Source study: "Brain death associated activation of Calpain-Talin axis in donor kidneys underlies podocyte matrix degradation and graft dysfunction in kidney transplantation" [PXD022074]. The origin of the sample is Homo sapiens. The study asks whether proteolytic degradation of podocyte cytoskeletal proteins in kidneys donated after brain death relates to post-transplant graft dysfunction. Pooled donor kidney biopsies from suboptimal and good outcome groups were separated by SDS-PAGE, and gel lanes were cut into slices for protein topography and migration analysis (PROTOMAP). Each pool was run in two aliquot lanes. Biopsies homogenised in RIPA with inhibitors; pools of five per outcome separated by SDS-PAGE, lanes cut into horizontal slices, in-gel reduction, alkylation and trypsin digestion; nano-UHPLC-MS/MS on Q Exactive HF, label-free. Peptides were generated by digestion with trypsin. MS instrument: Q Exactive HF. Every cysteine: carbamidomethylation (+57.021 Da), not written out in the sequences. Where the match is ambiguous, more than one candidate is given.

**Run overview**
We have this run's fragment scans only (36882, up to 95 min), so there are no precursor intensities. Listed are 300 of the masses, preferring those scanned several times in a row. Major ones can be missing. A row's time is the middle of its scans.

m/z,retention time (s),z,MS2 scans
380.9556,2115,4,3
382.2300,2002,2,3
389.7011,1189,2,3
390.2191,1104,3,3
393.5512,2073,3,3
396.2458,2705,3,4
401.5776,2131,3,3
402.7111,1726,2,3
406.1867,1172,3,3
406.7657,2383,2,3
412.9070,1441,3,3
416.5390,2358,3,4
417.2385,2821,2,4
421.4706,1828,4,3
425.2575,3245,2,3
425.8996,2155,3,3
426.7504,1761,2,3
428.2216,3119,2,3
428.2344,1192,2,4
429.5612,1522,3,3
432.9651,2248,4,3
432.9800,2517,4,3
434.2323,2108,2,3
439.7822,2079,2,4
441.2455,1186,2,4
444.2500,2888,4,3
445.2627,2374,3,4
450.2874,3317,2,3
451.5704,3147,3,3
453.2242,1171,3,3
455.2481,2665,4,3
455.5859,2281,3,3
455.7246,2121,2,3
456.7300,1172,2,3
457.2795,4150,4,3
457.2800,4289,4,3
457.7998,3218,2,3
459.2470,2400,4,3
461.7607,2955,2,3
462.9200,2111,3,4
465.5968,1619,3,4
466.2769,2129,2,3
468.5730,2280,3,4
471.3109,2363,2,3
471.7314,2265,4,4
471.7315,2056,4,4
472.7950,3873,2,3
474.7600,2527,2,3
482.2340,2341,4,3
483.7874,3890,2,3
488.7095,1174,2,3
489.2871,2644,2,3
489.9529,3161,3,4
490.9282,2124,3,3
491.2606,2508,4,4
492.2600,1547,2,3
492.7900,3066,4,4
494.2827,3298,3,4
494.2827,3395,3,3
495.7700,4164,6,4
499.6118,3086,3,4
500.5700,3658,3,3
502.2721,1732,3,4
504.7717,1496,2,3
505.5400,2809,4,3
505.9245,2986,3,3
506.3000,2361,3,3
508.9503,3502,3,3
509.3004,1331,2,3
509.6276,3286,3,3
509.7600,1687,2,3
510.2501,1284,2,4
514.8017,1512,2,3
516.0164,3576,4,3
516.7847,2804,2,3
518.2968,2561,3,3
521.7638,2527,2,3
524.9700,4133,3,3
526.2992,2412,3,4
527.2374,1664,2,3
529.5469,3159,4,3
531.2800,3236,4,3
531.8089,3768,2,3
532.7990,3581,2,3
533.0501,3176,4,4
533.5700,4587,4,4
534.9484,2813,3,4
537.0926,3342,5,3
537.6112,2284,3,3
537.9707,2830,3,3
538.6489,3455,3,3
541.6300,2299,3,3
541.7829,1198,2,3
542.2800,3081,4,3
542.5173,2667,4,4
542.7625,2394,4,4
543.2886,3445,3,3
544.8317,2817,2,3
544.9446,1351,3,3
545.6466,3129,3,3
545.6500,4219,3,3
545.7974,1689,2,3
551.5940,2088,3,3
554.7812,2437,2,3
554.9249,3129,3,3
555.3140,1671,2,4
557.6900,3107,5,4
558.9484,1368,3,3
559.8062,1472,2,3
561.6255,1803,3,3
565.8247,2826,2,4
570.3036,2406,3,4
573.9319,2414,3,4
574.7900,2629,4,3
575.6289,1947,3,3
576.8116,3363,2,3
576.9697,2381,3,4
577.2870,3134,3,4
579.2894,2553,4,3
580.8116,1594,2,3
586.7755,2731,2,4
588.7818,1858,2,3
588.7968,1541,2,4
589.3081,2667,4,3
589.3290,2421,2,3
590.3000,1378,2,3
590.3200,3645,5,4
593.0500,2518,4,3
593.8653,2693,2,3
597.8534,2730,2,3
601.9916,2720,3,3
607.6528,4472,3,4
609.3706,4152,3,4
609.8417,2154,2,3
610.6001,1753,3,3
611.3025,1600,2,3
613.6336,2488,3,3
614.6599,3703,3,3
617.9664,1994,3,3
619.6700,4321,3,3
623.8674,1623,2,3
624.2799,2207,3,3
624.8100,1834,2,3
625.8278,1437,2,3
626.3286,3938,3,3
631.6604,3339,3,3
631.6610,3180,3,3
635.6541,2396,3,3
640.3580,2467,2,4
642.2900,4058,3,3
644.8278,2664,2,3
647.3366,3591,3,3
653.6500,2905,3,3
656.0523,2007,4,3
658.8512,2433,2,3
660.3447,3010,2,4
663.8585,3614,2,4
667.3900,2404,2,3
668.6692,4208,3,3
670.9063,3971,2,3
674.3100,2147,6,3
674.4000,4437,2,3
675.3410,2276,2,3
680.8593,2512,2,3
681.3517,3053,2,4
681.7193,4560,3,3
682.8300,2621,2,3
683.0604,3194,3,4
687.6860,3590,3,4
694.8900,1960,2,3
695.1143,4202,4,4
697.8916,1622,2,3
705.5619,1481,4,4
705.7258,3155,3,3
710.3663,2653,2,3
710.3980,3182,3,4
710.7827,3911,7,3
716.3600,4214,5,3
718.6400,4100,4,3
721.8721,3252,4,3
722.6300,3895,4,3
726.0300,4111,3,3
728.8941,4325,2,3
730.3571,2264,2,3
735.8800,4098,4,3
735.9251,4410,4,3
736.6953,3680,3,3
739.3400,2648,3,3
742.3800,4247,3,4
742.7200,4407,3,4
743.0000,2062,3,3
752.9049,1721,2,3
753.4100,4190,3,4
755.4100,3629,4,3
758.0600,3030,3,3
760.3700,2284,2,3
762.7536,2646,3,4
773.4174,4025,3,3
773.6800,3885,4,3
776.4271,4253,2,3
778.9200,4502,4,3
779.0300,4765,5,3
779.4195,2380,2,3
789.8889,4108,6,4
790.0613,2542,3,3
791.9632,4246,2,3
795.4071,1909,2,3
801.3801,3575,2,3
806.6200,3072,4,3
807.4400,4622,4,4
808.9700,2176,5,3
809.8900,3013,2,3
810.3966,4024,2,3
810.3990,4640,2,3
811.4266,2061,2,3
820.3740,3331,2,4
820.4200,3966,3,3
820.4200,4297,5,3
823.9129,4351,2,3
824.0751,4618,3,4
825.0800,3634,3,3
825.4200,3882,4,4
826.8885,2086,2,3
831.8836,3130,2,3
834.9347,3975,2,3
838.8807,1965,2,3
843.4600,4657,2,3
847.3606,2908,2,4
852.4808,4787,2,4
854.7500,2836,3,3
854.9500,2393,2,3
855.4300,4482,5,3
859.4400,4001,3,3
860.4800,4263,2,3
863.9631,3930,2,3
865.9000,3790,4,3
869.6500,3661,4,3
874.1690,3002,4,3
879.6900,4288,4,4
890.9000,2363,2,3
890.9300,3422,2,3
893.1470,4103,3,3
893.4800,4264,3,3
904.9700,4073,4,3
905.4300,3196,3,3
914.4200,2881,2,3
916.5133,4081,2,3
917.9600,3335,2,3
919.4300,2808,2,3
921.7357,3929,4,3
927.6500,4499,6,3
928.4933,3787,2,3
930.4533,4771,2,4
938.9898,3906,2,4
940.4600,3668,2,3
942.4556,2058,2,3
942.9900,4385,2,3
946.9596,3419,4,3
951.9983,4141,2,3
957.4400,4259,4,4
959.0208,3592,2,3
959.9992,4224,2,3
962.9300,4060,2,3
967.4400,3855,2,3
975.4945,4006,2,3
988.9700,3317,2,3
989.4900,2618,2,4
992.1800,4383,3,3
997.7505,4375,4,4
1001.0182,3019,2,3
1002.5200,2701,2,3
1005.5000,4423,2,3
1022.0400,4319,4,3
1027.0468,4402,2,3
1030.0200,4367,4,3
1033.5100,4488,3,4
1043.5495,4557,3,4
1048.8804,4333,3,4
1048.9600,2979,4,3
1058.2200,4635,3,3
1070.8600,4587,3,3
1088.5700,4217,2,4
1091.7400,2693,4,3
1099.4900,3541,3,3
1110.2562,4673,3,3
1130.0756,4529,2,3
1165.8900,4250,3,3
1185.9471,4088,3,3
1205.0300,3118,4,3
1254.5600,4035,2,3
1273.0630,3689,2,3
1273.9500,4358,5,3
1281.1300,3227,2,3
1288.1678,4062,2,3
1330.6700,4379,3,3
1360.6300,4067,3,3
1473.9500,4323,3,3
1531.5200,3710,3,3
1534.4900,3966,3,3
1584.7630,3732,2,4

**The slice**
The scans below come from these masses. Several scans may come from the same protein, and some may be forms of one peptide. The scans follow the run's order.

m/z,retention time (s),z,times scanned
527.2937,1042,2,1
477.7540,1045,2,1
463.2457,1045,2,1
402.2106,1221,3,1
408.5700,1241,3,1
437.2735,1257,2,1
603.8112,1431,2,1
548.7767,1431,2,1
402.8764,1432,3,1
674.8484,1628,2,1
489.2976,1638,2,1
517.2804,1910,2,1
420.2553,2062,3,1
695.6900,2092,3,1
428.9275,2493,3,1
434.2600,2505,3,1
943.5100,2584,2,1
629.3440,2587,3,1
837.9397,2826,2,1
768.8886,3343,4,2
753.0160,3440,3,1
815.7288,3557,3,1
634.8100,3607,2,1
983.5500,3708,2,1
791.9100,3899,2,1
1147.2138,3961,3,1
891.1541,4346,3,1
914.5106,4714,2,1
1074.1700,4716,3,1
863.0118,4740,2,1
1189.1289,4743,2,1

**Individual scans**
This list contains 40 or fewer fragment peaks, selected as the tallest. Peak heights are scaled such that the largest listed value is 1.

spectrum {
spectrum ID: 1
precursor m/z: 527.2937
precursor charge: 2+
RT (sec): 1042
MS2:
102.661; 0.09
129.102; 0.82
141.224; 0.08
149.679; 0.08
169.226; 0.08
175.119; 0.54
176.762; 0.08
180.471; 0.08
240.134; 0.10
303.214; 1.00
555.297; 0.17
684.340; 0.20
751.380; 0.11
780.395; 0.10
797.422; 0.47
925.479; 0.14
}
Explained peaks: y1 175.12; b2-NH3 240.13; y2 303.21; y4 555.30; y5 684.34; b6 751.38; y6-NH3 780.40; y6 797.42; y7 925.48
Sequence: KQIEHDKR
Certainty: confident

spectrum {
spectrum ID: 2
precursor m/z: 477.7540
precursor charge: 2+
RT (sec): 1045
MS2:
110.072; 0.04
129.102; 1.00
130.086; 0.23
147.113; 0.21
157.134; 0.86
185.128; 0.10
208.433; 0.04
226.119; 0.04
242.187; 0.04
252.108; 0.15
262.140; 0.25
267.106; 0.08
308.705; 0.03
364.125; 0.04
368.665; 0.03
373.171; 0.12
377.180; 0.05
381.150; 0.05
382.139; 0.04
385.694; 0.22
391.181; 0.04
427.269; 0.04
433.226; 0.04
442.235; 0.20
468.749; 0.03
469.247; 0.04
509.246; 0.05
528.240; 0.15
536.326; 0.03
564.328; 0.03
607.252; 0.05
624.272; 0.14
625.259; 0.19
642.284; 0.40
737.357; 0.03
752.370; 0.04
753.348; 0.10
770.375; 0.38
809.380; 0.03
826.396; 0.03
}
Explained peaks: immonium H 110.07; y1-H2O 129.10; y1-NH3 130.09; y1 147.11; a2 157.13; b2 185.13; int LK 242.19; int NH 252.11; y2 262.14; int HE 267.11; int HED-H2O 364.13; y3-H2O 373.17; y6-NH3++ 377.18; int NHE 381.15; int HED 382.14; y6++ 385.69; y3 391.18; b4 427.27; y7-H2O++ 433.23; y7++ 442.24; parent-H2O++ 468.75; parent-NH3++ 469.25; int KNHE 509.25; y4 528.24; a5 536.33; b5 564.33; y5-H2O 624.27; y5-NH3 625.26; y5 642.28; y6-H2O 752.37; y6-NH3 753.35; y6 770.38
Sequence: ALKNHEDK
Certainty: confident

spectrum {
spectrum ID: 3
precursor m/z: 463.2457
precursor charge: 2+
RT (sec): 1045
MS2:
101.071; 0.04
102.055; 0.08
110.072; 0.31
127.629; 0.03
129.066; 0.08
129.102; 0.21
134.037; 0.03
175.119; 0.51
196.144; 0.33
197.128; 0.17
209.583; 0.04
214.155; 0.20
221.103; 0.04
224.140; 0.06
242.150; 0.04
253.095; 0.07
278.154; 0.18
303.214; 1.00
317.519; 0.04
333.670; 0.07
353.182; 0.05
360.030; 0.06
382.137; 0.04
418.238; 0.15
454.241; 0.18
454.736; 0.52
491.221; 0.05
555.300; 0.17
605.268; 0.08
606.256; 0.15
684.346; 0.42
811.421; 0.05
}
Against scan 1, this peptide measures about 128.10 Da lighter. The peaks in common include scan 1's y1, y2, y4 and y5.
Explained peaks: a1 101.07; immonium E 102.06; immonium H 110.07; y1 175.12; a2 214.16; b2-H2O 224.14; b2 242.15; int HD 253.10; y4++ 278.15; y2 303.21; y5-H2O++ 333.67; b3-H2O 353.18; int EHD 382.14; y3 418.24; parent-H2O++ 454.24; parent-NH3++ 454.74; b4-NH3 491.22; y4 555.30; b5-H2O 605.27; b5-NH3 606.26; y5 684.35
Sequence: QIEHDKR
Certainty: confident

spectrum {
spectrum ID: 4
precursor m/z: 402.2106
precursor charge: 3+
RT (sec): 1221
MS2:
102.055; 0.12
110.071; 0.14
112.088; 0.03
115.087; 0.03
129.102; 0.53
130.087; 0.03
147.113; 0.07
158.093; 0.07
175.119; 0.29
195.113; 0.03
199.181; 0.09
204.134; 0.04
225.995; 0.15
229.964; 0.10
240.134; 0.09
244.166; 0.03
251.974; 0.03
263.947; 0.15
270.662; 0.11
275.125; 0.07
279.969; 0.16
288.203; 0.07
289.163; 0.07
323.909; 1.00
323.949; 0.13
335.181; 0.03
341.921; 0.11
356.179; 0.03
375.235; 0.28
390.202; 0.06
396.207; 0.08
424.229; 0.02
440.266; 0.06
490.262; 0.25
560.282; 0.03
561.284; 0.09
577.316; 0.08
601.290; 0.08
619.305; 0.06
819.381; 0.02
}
Explained peaks: a1 102.06; immonium R-NH3 112.09; y1-NH3 158.09; y1 175.12; b2-H2O 240.13; y2 288.20; y3 375.24; parent-H2O+++ 396.21; y4 490.26; y5-H2O 601.29; y5 619.31; y7 819.38
Sequence: EKKEAEDSLR
Certainty: confident

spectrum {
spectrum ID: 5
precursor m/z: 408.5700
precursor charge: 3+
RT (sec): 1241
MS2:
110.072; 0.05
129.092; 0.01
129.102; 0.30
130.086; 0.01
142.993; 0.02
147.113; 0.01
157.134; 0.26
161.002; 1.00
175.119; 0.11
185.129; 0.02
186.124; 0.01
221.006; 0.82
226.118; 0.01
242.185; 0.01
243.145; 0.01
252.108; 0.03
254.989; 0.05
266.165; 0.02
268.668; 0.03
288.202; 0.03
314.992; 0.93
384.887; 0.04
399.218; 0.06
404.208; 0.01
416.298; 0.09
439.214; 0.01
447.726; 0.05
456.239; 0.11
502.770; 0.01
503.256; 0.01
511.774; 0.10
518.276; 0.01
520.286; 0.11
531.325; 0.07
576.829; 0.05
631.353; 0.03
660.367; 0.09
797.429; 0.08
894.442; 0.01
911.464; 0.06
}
Compared with scan 2, this peptide measures about 269.19 Da heavier. Recurring here: that scan's b2. Moved by the same mass: that scan's y1 to 416.30 (y3 here), y2 to 531.33 (y4 here), y3 to 660.37 (y5 here), y4 to 797.43 (y6 here), y5 to 911.46 (y7 here).
Explained peaks: immonium H 110.07; a2 157.13; y1 175.12; b2 185.13; y4++ 266.17; y2 288.20; y9+++ 384.89; y6++ 399.22; y3 416.30; y7-NH3++ 447.73; y7++ 456.24; y8-NH3++ 511.77; y8++ 520.29; y4 531.33; y9++ 576.83; y5 660.37; y6 797.43; y7-NH3 894.44; y7 911.46
Sequence: ALKNHEDKIR
Certainty: probable

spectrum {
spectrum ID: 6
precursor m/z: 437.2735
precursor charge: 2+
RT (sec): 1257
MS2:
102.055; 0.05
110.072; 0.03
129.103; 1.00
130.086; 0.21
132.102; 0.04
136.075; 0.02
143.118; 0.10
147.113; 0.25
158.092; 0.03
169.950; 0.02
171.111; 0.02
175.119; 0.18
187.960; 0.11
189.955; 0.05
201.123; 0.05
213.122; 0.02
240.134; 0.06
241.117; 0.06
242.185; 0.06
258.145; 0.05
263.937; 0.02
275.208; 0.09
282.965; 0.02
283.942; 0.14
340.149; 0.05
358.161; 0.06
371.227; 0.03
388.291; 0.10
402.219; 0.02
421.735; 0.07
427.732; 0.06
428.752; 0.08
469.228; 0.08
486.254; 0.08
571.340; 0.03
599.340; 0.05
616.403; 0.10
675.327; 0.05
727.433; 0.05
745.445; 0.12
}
Explained peaks: immonium E 102.06; y1-H2O 129.10; y1-NH3 130.09; y1 147.11; b2-H2O 240.13; b2-NH3 241.12; b2 258.15; y2 275.21; int EID-H2O 340.15; int EID 358.16; b3 371.23; y3 388.29; b4-NH3 469.23; b4 486.25; b5 599.34; y5 616.40; b6 727.43; y6 745.45
Sequence: KEIDIKK
Certainty: confident

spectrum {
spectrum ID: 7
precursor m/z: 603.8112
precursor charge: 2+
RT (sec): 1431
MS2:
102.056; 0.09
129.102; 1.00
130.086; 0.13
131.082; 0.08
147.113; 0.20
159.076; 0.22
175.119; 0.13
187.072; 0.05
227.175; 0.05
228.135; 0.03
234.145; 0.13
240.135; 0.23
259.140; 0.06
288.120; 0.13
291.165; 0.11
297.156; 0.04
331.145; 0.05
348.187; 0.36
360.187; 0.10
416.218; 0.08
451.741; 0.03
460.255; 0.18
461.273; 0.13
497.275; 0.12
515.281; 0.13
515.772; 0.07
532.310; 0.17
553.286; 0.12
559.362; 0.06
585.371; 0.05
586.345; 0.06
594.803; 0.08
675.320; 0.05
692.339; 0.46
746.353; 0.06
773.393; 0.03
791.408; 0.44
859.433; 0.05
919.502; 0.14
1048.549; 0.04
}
Explained peaks: immonium E 102.06; y1-H2O 129.10; y1-NH3 130.09; a2 131.08; y1 147.11; b2 159.08; int GE 187.07; int LGG 228.14; y2 234.15; b3 288.12; y3 291.17; int VCA 331.15; y4 348.19; b4 416.22; y9-NH3++ 451.74; y9++ 460.26; y5 461.27; b5-H2O 497.28; b5 515.28; y10-H2O++ 515.77; y6 532.31; y11++ 553.29; parent-H2O++ 594.80; y7 692.34; b7 746.35; y8-H2O 773.39; y8 791.41; b8 859.43; y9 919.50; y10 1048.55
Sequence: TGEKVCALGGSK
Certainty: confident

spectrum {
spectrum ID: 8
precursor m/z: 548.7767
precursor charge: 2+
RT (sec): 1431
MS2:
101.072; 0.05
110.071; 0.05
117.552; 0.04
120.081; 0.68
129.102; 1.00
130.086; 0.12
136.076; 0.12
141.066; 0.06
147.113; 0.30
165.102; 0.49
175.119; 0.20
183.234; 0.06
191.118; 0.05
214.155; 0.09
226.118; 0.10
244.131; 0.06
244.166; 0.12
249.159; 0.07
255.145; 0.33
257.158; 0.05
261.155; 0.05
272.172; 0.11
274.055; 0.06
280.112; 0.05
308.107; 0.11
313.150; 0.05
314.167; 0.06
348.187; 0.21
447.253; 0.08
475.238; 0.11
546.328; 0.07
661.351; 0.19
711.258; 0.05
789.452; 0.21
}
Explained peaks: immonium F 120.08; y1-H2O 129.10; y1-NH3 130.09; y1 147.11; y2-NH3 244.13; y2 261.16; a2 280.11; b2 308.11; y3 348.19; y4 447.25; y8++ 475.24; y5 546.33; y6 661.35; y7 789.45
Sequence: FCKDVVSNK
Certainty: confident

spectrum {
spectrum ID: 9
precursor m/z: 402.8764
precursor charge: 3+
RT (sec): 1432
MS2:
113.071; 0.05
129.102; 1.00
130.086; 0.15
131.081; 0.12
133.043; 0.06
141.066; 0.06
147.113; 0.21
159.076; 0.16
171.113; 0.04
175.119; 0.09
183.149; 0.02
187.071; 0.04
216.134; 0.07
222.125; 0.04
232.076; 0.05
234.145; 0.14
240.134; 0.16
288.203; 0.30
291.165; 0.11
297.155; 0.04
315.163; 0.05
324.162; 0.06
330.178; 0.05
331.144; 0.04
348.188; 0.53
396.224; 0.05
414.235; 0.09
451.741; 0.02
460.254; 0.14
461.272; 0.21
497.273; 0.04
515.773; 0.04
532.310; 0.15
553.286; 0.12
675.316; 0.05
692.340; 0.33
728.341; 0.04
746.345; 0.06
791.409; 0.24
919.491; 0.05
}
The same neutral mass as scan 7, at another charge and at about the same time. Recurring here: scan 7's y3, y4, y5, y6, y7, y8, y9++ and y11++.
Explained peaks: y1-H2O 129.10; y1-NH3 130.09; a2 131.08; immonium C(cam) 133.04; b2-H2O 141.07; y1 147.11; b2 159.08; int LG 171.11; int GE 187.07; y2-H2O 216.13; int CA 232.08; y2 234.15; y3 291.17; y4-H2O 330.18; int VCA 331.14; y4 348.19; int GEKV 414.24; y9-NH3++ 451.74; y9++ 460.25; y5 461.27; b5-H2O 497.27; y10-H2O++ 515.77; y6 532.31; y11++ 553.29; b6 675.32; y7 692.34; b7-H2O 728.34; b7 746.35; y8 791.41
Sequence: TGEKVCALGGSK
Certainty: confident

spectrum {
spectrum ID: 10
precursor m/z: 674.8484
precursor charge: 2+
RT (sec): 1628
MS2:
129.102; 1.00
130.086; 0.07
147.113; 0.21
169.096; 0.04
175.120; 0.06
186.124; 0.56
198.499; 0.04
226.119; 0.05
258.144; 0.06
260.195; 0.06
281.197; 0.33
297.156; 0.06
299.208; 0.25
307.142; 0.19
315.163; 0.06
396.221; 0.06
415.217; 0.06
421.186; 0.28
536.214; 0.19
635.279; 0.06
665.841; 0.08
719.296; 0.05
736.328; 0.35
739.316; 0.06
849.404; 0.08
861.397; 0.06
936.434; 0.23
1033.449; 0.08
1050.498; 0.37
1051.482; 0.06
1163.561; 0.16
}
Explained peaks: y1-H2O 129.10; y1-NH3 130.09; y1 147.11; b2-NH3 169.10; b2 186.12; b3-H2O 281.20; int INS-H2O 297.16; b3 299.21; y2 307.14; int INS 315.16; b4-NH3 396.22; y3 421.19; y4 536.21; y5 635.28; parent-H2O++ 665.84; y6-NH3 719.30; y6 736.33; y7 849.40; y8 936.43; y9-NH3 1033.45; y9 1050.50; y10 1163.56
Sequence: GKINSITVDNCK
Certainty: confident

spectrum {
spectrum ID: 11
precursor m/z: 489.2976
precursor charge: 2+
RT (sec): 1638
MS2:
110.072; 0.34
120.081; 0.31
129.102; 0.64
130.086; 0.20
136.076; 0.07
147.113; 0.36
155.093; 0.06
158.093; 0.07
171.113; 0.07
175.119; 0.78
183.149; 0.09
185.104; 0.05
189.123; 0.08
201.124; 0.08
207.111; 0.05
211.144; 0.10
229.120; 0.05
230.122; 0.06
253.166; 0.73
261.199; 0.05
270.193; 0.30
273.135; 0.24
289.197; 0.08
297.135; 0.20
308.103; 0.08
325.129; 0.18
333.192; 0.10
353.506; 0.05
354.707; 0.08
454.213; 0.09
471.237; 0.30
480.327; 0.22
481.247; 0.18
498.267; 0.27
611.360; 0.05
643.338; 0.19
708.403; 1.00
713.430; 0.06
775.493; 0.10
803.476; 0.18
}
Explained peaks: y1-NH3 158.09; y1 175.12; int PL-CO 183.15; int PL 211.14; b2-NH3 253.17; b2 270.19; b5++ 289.20; y6++ 354.71; b4 480.33; y4-NH3 481.25; y4 498.27; y5 611.36; y6 708.40; b7 803.48
Sequence: LRPLPPER
Certainty: confident

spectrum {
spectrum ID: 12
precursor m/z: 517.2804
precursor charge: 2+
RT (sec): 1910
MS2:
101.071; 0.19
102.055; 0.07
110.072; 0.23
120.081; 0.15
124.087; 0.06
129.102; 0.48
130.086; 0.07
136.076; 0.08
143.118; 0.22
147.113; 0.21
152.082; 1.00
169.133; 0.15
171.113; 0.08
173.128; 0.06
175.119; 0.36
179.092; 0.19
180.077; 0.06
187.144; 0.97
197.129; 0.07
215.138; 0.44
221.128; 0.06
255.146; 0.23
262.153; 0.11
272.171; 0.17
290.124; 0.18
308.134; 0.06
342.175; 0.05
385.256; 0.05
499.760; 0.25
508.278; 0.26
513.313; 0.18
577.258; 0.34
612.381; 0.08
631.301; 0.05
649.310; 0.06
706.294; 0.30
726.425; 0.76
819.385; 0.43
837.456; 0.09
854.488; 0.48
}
Explained peaks: immonium Q 101.07; immonium H 110.07; a1 152.08; y1 175.12; b1 180.08; y2-NH3 255.15; y2 272.17; b2-H2O 290.12; b2 308.13; int QNV 342.18; y3 385.26; parent-H2O++ 508.28; y4 513.31; y5 612.38; b5-H2O 631.30; b5 649.31; y6 726.43; y7-NH3 837.46; y7 854.49
Sequence: [Acetyl]-HQNVQLPR
Certainty: probable

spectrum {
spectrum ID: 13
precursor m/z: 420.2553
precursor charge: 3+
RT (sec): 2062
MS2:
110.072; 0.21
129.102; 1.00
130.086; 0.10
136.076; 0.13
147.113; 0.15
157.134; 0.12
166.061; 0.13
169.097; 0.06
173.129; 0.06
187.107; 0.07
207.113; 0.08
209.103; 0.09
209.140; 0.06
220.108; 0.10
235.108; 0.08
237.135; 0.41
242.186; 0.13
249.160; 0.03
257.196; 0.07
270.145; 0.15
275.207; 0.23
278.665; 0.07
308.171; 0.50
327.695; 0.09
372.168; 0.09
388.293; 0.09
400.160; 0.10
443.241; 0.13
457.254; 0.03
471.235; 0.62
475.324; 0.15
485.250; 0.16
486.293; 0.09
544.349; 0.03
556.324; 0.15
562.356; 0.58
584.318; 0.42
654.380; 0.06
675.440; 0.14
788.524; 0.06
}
Explained peaks: immonium H 110.07; y1-H2O 129.10; y1-NH3 130.09; immonium Y 136.08; y1 147.11; int AY-CO 207.11; int HA 209.10; a2 209.14; int AY 235.11; b2 237.14; int LK 242.19; y2-H2O 257.20; y2 275.21; b3 308.17; int HAY 372.17; y3 388.29; a4 443.24; b4 471.24; y4 475.32; int HAYI 485.25; y5-H2O 544.35; a5 556.32; y5 562.36; b5 584.32; y6 675.44; y7 788.52
Sequence: VHAYIISSLKK
Certainty: confident

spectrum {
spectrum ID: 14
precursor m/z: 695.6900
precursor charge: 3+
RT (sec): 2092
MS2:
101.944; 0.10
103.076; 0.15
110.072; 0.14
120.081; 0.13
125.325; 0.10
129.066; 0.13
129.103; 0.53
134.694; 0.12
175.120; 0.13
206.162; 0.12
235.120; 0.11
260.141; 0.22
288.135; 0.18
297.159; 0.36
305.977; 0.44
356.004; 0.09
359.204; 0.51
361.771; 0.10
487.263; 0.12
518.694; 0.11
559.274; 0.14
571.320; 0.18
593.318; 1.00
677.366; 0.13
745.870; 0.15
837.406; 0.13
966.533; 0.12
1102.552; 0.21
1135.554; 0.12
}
Explained peaks: immonium H 110.07; immonium F 120.08; y1 175.12; int PH 235.12; y5++ 297.16; y3 359.20; b10-H2O++ 559.27; y5 593.32; y13-NH3++ 745.87; b10 1135.55
Sequence: KAFTEVTQTELQDPHPSR as its M+1 isotope
Certainty: possible

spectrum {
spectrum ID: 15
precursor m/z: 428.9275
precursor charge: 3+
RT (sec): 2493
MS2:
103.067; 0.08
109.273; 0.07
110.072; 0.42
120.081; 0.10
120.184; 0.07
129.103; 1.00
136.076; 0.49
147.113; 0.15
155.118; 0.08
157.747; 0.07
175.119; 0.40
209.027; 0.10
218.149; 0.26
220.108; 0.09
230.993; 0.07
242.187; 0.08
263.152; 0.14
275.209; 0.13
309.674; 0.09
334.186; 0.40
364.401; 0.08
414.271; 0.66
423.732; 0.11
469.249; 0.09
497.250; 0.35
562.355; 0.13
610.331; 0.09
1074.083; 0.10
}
Against scan 13, the neutral mass is about 26.02 Da heavier. Shared peaks include scan 13's y1, y2 and y5. Shifted by that mass: that scan's b2 to 263.15, b3 to 334.19, b4 to 497.25, b5 to 610.33.
Explained peaks: immonium H 110.07; y1-H2O 129.10; immonium Y 136.08; y1 147.11; b2 263.15; y2 275.21; b3 334.19; b4 497.25; y5 562.36; b5 610.33
Sequence: [Delta:H(2)C(2)]-VHAYIISSLKK
Certainty: probable

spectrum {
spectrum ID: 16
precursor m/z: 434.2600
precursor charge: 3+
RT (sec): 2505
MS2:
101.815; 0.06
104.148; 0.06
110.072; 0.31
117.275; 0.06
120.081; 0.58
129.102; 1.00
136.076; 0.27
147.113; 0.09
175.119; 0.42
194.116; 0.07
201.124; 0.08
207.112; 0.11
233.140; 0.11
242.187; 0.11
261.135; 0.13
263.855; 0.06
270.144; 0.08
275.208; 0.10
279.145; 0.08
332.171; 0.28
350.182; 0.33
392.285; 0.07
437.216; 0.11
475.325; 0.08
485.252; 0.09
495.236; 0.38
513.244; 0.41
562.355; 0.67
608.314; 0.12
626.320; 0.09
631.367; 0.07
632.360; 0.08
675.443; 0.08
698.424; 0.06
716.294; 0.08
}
Relative to scan 13, this peptide measures about 42.01 Da heavier. Recurring here: that scan's y1, y2, y4, y5 and y6. Shifted by that mass: scan 13's b2 to 279.15, b3 to 350.18, b4 to 513.24, b5 to 626.32.
Explained peaks: immonium H 110.07; y1-H2O 129.10; immonium Y 136.08; y1 147.11; int IS 201.12; int LK 242.19; b2-H2O 261.14; y2 275.21; b2 279.15; b3-H2O 332.17; b3 350.18; y4 475.33; a4 485.25; b4-H2O 495.24; b4 513.24; y5 562.36; b5-H2O 608.31; b5 626.32; y6 675.44
Sequence: [Acetyl]-VHAYIISSLKK
Certainty: probable

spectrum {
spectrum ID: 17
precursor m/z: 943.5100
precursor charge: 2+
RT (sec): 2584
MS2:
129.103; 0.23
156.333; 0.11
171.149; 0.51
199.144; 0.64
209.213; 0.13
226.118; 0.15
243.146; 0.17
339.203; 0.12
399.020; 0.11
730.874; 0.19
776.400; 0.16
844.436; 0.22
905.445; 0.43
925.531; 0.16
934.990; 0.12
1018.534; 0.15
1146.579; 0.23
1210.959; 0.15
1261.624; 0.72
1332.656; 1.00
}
Explained peaks: a2 171.15; b2 199.14; y12++ 730.87; y6 776.40; y14++ 844.44; y7 905.45; parent-NH3++ 934.99; y8 1018.53; y9 1146.58; y10 1261.62; y11 1332.66
Sequence: VVLNKADQIETQQLMR
Certainty: confident

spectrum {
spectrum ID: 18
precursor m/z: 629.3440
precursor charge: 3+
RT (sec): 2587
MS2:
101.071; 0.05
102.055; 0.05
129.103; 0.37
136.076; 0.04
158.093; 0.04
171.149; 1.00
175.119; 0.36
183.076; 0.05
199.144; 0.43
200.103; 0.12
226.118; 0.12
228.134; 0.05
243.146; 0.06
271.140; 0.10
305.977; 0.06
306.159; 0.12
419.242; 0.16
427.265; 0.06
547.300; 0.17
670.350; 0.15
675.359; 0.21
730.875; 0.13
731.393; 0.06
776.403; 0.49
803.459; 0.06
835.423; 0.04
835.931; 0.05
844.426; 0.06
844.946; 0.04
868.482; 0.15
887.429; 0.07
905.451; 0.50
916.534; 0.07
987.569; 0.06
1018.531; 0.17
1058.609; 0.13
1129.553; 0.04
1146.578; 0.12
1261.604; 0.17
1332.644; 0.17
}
The same neutral mass as scan 17, at another charge and at about the same time. Recurring here: that scan's b2, y6, y7, y8, y9, y10, y11 and y12++.
Explained peaks: immonium Q 101.07; immonium E 102.06; y1-NH3 158.09; a2 171.15; y1 175.12; b2 199.14; int LN 228.13; int NK 243.15; y2 306.16; y3 419.24; int LNKA 427.27; y4 547.30; y5 675.36; y12++ 730.88; y6 776.40; y14-H2O++ 835.42; y14-NH3++ 835.93; b8 868.48; y7-H2O 887.43; y7 905.45; y8 1018.53; y9-NH3 1129.55; y9 1146.58; y10 1261.60; y11 1332.64
Sequence: VVLNKADQIETQQLMR
Certainty: confident

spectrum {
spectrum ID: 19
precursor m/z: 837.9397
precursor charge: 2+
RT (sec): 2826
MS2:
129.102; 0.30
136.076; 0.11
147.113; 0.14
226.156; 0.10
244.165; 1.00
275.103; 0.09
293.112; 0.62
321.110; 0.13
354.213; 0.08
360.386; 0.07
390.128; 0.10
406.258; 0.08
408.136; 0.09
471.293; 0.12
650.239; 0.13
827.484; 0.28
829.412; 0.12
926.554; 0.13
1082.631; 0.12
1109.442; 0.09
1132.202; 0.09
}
Explained peaks: y1-H2O 129.10; immonium Y 136.08; y1 147.11; y2-H2O 226.16; y2 244.17; a2 293.11; b2 321.11; y3-H2O 354.21; b3-H2O 390.13; b3 408.14; y4 471.29; b6 650.24; y7 827.48; parent-NH3++ 829.41; y8 926.55
Sequence: [Acetyl]-DYSGQGVVKLDVQPK
Certainty: probable

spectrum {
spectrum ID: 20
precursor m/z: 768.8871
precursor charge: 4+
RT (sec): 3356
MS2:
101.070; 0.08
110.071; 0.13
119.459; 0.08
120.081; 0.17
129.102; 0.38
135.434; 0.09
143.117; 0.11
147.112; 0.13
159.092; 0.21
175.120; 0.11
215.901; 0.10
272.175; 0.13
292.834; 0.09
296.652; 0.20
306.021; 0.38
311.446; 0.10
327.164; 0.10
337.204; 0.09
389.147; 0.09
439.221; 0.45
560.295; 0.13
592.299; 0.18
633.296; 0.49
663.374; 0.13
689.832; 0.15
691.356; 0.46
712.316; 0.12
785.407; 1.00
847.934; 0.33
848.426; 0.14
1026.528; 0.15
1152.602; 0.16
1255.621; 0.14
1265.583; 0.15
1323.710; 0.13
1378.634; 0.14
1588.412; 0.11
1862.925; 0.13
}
Explained peaks: immonium Q 101.07; immonium H 110.07; immonium F 120.08; immonium W 159.09; y1 175.12; b5++ 296.65; int PAAS 327.16; int LCD 389.15; b7++ 439.22; y4 560.30; b5 592.30; b10++ 633.30; a6 663.37; b11++ 689.83; b6 691.36; y6 785.41; y15++ 847.93; y10 1255.62; b10 1265.58
Sequence: NRPSHVWLCDLPAASLNDQLPQHTFR
Certainty: probable

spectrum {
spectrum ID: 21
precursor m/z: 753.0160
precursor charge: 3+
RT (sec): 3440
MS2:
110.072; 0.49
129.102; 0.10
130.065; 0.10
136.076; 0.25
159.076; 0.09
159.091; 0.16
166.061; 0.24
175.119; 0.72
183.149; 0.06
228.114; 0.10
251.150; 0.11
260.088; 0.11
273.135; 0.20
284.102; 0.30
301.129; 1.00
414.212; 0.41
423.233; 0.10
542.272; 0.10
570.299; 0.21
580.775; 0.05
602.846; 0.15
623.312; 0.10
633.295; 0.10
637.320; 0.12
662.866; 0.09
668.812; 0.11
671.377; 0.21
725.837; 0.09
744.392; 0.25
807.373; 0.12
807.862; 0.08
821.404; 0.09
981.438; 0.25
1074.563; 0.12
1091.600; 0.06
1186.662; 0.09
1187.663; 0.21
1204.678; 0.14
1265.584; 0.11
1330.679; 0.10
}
Explained peaks: immonium H 110.07; immonium Y 136.08; b2 159.08; y1 175.12; int SDG 260.09; y3 423.23; y4 570.30; y10++ 633.30; y11++ 668.81; y12++ 725.84; y6 821.40; y7 981.44; y10 1265.58
Sequence: ASDGSLLYNAGNICNHFFTR
Certainty: probable

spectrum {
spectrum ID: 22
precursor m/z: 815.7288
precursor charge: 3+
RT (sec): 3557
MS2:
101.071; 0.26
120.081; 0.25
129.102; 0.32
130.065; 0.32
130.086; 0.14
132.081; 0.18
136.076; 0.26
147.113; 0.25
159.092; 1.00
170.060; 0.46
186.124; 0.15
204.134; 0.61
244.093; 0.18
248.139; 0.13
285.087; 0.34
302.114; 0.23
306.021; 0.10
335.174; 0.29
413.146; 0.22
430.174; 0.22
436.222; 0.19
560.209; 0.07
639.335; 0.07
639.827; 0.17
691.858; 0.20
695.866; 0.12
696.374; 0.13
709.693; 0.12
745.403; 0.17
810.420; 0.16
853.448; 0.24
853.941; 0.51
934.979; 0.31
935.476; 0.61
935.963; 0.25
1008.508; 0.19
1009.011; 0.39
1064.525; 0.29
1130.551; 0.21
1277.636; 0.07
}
Explained peaks: immonium Q 101.07; immonium F 120.08; y1-H2O 129.10; y1-NH3 130.09; immonium Y 136.08; y1 147.11; immonium W 159.09; y2-H2O 186.12; y2 204.13; int DQ 244.09; b2 302.11; y3 335.17; b3-NH3 413.15; b3 430.17; y4 436.22; b4-NH3 560.21; y12++ 639.34; y13++ 695.87; y13++ iso1 696.37; y14++ 745.40; y16++ 853.45; y17++ 934.98; y17++ iso1 935.48; y18++ 1008.51; y18++ iso1 1009.01; y10 1064.53; y12 1277.64
Sequence: WDQFYSEVLGRPTTLSETMGK
Certainty: confident

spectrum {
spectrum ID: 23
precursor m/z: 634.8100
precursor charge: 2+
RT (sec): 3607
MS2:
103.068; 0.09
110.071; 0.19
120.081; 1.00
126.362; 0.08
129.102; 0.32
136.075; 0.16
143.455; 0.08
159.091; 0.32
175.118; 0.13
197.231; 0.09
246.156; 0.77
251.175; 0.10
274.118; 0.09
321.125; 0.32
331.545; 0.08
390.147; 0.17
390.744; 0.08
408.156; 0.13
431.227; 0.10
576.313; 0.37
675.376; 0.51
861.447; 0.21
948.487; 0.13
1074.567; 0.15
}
Explained peaks: immonium F 120.08; immonium W 159.09; y1 175.12; y2 246.16; int SW 274.12; b2 321.13; b3-H2O 390.15; b3 408.16; y7++ 431.23; y5 576.31; y6 675.38; y7 861.45; y8 948.49
Sequence: [Acetyl]-MFSWVSKDAR
Certainty: confident

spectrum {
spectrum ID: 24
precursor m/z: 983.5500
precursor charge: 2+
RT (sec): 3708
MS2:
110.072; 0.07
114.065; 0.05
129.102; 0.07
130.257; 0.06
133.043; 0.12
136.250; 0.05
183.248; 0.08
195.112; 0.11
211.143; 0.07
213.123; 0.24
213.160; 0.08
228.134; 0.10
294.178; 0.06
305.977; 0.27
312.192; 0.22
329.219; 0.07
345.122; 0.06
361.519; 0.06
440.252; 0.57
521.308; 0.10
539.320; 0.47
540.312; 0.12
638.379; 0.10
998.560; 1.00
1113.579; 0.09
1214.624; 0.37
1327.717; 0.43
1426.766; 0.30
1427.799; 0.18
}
Explained peaks: no assignments
Sequence: unidentified

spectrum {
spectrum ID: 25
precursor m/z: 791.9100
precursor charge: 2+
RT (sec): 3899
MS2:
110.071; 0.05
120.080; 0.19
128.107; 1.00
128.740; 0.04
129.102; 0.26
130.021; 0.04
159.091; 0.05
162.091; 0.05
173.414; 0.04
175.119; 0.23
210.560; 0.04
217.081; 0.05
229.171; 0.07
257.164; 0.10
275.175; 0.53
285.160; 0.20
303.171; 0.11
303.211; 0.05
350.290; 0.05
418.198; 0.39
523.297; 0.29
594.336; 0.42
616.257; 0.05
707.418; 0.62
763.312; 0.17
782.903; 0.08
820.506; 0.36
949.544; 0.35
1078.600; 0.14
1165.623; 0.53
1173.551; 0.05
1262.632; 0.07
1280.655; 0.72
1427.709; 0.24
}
Explained peaks: immonium F 120.08; a1 128.11; y1 175.12; int SE 217.08; a2 275.18; b2-H2O 285.16; b2 303.17; y2 303.21; b3 418.20; y4 523.30; y5 594.34; b5-H2O 616.26; y6 707.42; b6 763.31; parent-H2O++ 782.90; y7 820.51; y8 949.54; y9 1078.60; y10 1165.62; y11-H2O 1262.63; y11 1280.66; y12 1427.71
Sequence: [Acetyl]-IFDSEEILAGYKR
Certainty: probable

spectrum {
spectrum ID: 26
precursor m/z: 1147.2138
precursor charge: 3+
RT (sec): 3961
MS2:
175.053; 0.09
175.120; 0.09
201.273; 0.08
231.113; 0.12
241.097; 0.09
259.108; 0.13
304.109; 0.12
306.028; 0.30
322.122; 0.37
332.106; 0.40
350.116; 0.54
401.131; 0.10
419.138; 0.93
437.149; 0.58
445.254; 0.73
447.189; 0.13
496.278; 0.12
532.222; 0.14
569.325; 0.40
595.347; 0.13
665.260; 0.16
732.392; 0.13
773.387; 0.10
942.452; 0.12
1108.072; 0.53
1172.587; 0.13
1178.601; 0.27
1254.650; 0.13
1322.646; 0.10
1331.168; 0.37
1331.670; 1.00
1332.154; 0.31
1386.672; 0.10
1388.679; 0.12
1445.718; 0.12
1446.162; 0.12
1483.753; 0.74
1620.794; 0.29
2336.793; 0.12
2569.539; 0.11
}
Explained peaks: a1 175.05; y1 175.12; a2 322.12; b2-H2O 332.11; b2 350.12; b3-H2O 419.14; b3 437.15; y4 445.25; int PGYE 447.19; int PEVVA 496.28; b4-H2O 532.22; int PEVVAV 595.35; b5 665.26; y8 773.39; y23++ 1108.07; y24++ 1172.59; y13-H2O 1254.65; y27-NH3++ 1322.65; y27++ 1331.17; y27++ iso1 1331.67; y15 1386.67; y29++ 1445.72; y16 1483.75; y17 1620.79
Sequence: [Acetyl]-CFSIDNPGYEPEVVAVHPGGDTVAIGGVDGNVR
Certainty: possible

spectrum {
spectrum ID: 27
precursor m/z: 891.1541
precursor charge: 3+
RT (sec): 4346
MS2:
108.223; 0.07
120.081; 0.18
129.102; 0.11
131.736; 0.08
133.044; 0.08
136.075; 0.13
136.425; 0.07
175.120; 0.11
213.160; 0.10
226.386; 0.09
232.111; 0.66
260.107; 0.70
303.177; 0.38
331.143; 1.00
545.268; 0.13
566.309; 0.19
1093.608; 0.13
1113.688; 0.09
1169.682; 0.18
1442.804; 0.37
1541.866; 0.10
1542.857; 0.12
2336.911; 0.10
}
Explained peaks: a1 133.04; immonium Y 136.08; y1 175.12; int IV 213.16; a2 232.11; b2 260.11; y2 303.18; b3 331.14; int PGGYAV 545.27; y10 1169.68; y12 1442.80; y13 1541.87; y13 iso1 1542.86
Sequence: CVAVGPGGYAVVVCIGQIVLLKDQR
Certainty: probable

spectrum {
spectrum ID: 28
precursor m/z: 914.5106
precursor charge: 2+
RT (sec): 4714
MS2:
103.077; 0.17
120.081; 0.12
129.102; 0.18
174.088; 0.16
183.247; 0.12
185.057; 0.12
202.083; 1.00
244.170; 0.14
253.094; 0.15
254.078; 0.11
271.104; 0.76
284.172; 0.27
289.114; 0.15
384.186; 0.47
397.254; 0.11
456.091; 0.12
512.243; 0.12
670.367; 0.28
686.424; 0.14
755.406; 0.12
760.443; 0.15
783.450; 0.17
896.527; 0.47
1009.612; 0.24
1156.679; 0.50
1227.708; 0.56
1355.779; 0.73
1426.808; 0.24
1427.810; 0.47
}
Explained peaks: immonium F 120.08; y1-H2O 129.10; a2 174.09; b2-NH3 185.06; b2 202.08; b3-H2O 271.10; y2 284.17; b3 289.11; b4-H2O 384.19; y3 397.25; b6-H2O 512.24; y5 670.37; y6 783.45; y7 896.53; y8 1009.61; y9 1156.68; y10 1227.71; y12 1355.78; y13 1426.81
Sequence: NSSLAGAAFLLLCLLHK
Certainty: confident

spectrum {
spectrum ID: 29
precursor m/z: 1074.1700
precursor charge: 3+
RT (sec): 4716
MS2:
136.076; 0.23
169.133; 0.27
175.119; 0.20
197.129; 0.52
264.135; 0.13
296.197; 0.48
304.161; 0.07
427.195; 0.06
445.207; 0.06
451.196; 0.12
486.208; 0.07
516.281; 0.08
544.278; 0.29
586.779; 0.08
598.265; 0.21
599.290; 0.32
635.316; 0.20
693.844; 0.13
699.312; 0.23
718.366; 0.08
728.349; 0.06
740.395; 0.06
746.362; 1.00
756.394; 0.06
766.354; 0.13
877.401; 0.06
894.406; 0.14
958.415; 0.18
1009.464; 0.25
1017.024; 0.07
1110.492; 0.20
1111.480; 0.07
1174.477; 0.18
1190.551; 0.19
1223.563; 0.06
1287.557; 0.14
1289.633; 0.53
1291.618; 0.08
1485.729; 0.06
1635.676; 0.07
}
Explained peaks: immonium Y 136.08; int VP-CO 169.13; y1 175.12; int VP 197.13; int VPV 296.20; y2 304.16; int PPSY 445.21; y3 451.20; b5 486.21; int PPSYV 544.28; b11-H2O++ 586.78; y4 598.27; b6 599.29; y5-CH4SO 635.32; b13++ 693.84; y5 699.31; a7 718.37; b7-H2O 728.35; b7 746.36; y6-CH4SO 766.35; y7-CH4SO 894.41; y7 958.42; y9-CH4SO 1110.49; y9 1174.48; b11 1190.55; y10-CH4SO 1223.56; y10 1287.56; b12 1289.63; b14 1485.73
Sequence: HSGGFIFPPSYVPVVMSELTDQMTFM[Oxidation]ER as its M+2 isotope
Certainty: confident

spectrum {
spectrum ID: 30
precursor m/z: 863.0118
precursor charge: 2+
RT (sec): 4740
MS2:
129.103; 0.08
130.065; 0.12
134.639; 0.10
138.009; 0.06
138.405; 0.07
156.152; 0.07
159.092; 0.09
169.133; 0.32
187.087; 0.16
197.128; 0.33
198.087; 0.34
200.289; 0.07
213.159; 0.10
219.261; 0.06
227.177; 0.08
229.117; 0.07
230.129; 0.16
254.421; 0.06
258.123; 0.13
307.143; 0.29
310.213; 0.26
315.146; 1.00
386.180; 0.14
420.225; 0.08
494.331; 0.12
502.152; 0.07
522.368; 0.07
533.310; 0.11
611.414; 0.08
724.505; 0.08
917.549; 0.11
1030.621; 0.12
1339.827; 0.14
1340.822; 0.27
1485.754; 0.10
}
Explained peaks: y1-H2O 129.10; immonium W 159.09; int PV-CO 169.13; int PV 197.13; int VL 213.16; int LL 227.18; a2 230.13; b2 258.12; y2 307.14; int PVL 310.21; b3 315.15; b4 386.18; y3 420.23; int PVLLA 494.33; y4 533.31; y8 917.55; y9 1030.62; y12 1339.83
Sequence: AWGAPVLLASLLLICK
Certainty: confident

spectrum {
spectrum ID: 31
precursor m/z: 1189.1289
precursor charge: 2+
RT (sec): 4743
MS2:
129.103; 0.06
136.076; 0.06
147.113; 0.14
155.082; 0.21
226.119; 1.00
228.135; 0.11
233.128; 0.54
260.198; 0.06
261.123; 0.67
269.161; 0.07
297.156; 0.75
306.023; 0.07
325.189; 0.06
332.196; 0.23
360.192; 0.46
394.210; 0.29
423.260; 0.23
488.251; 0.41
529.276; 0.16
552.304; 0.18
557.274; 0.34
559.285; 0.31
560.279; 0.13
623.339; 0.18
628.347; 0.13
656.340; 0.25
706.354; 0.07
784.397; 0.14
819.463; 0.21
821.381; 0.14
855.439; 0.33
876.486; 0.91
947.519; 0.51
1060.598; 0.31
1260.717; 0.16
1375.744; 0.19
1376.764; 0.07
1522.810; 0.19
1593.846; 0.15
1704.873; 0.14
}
Explained peaks: y1-H2O 129.10; immonium Y 136.08; y1 147.11; b2 155.08; b3 226.12; int VQ 228.14; int PY-CO 233.13; y2 260.20; int PY 261.12; a4 269.16; b4 297.16; int AGPV 325.19; int PYV 360.19; b5 394.21; y3 423.26; int PYVQ 488.25; a6 529.28; y4 552.30; b6 557.27; int PYVQA 559.29; y5 623.34; a7 628.35; b7 656.34; int PYVQAF 706.35; b8 784.40; y7 819.46; b9 855.44; y8 876.49; y9 947.52; y10 1060.60; y12 1260.72; y13 1375.74; y14 1522.81; y15 1593.85; y16-NH3 1704.87
Sequence: [Delta:H(2)C(2)]-AGAAPYVQAFDSLLAGPVAEYLK
Certainty: probable

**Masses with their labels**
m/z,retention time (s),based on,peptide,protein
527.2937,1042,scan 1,KQIEHDKR,RAP1GDS1
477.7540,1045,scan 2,ALKNHEDK,EHD1 (or a close relative)
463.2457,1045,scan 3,QIEHDKR,RAP1GDS1
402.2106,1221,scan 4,EKKEAEDSLR,NARS1
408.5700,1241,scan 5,ALKNHEDKIR,EHD1
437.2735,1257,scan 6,KEIDIKK,CCT3
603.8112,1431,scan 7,TGEKVCALGGSK,WDR1
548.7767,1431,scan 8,FCKDVVSNK,UGT2B7 (or a close relative)
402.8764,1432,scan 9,TGEKVCALGGSK,WDR1
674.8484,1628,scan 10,GKINSITVDNCK,CAP1
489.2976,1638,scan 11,LRPLPPER,UAP1L1
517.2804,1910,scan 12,[Acetyl]-HQNVQLPR,PTBP1
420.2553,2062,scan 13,VHAYIISSLKK,EHD1 (or a close relative)
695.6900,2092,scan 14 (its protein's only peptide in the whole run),KAFTEVTQTELQDPHPSR as its M+1 isotope (uncertain),"TMC4, if the peptide is right (rests on one peptide)"
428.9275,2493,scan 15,[Delta:H(2)C(2)]-VHAYIISSLKK,EHD1 (or a close relative)
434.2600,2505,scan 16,[Acetyl]-VHAYIISSLKK,EHD1 (or a close relative)
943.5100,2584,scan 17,VVLNKADQIETQQLMR,EHD1 (or a close relative)
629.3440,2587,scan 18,VVLNKADQIETQQLMR,EHD1 (or a close relative)
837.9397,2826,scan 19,[Acetyl]-DYSGQGVVKLDVQPK,WDR1
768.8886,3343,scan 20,NRPSHVWLCDLPAASLNDQLPQHTFR,RABGGTA
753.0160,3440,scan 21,ASDGSLLYNAGNICNHFFTR,UAP1L1
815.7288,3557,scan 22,WDQFYSEVLGRPTTLSETMGK,UGT2B7
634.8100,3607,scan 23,[Acetyl]-MFSWVSKDAR,EHD1
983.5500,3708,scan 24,no label,-
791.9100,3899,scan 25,[Acetyl]-IFDSEEILAGYKR,NARS1
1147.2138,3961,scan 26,[Acetyl]-CFSIDNPGYEPEVVAVHPGGDTVAIGGVDGNVR (only a guess),"WDR1, if the peptide is right"
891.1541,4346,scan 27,CVAVGPGGYAVVVCIGQIVLLKDQR,WDR1
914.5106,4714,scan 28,NSSLAGAAFLLLCLLHK,ABCD3
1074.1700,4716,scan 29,HSGGFIFPPSYVPVVMSELTDQMTFM[Oxidation]ER as its M+2 isotope,UGT2B7
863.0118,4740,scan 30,AWGAPVLLASLLLICK,FMO4
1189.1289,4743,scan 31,[Delta:H(2)C(2)]-AGAAPYVQAFDSLLAGPVAEYLK,CAP1

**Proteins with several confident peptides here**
- Scans 1 and 3: 2 peptides of Rap1 GTPase-GDP dissociation stimulator 1 (RAP1GDS1, P52306). These scans cover residues 234-241 of its 607 residues.
- Scans 2, 5, 13, 15, 16, 17, 18 and 23: 5 peptides of EH domain-containing protein 1 (EHD1, Q9H4M9). These scans cover residues 1-10, 206-231 and 306-316 of its 534 residues. 3 of the peptides could also come from a close relative.
- Scans 4 and 25: 2 peptides of Asparagine--tRNA ligase, cytoplasmic (NARS1, O43776). These scans cover residues 81-90 and 479-491 of its 548 residues.
- Scans 7, 9, 19 and 27: 3 peptides of WD repeat-containing protein 1 (WDR1, O75083). These scans cover residues 220-231 and 397-436 of its 606 residues. Scan 26 may belong here too.
- Scans 8, 22 and 29: 3 peptides of UDP-glucuronosyltransferase 2B7 (UGT2B7, P16662). These scans cover residues 126-134, 183-210 and 232-252 of its 529 residues. 1 of the peptides could also come from a close relative.
- Scans 10 and 31: 2 peptides of Adenylyl cyclase-associated protein 1 (CAP1, Q01518). These scans cover residues 38-60 and 365-376 of its 475 residues.
- Scans 11 and 21: 2 peptides of UDP-N-acetylhexosamine pyrophosphorylase-like protein 1 (UAP1L1, Q3KQV9). These scans cover residues 71-78 and 319-338 of its 507 residues.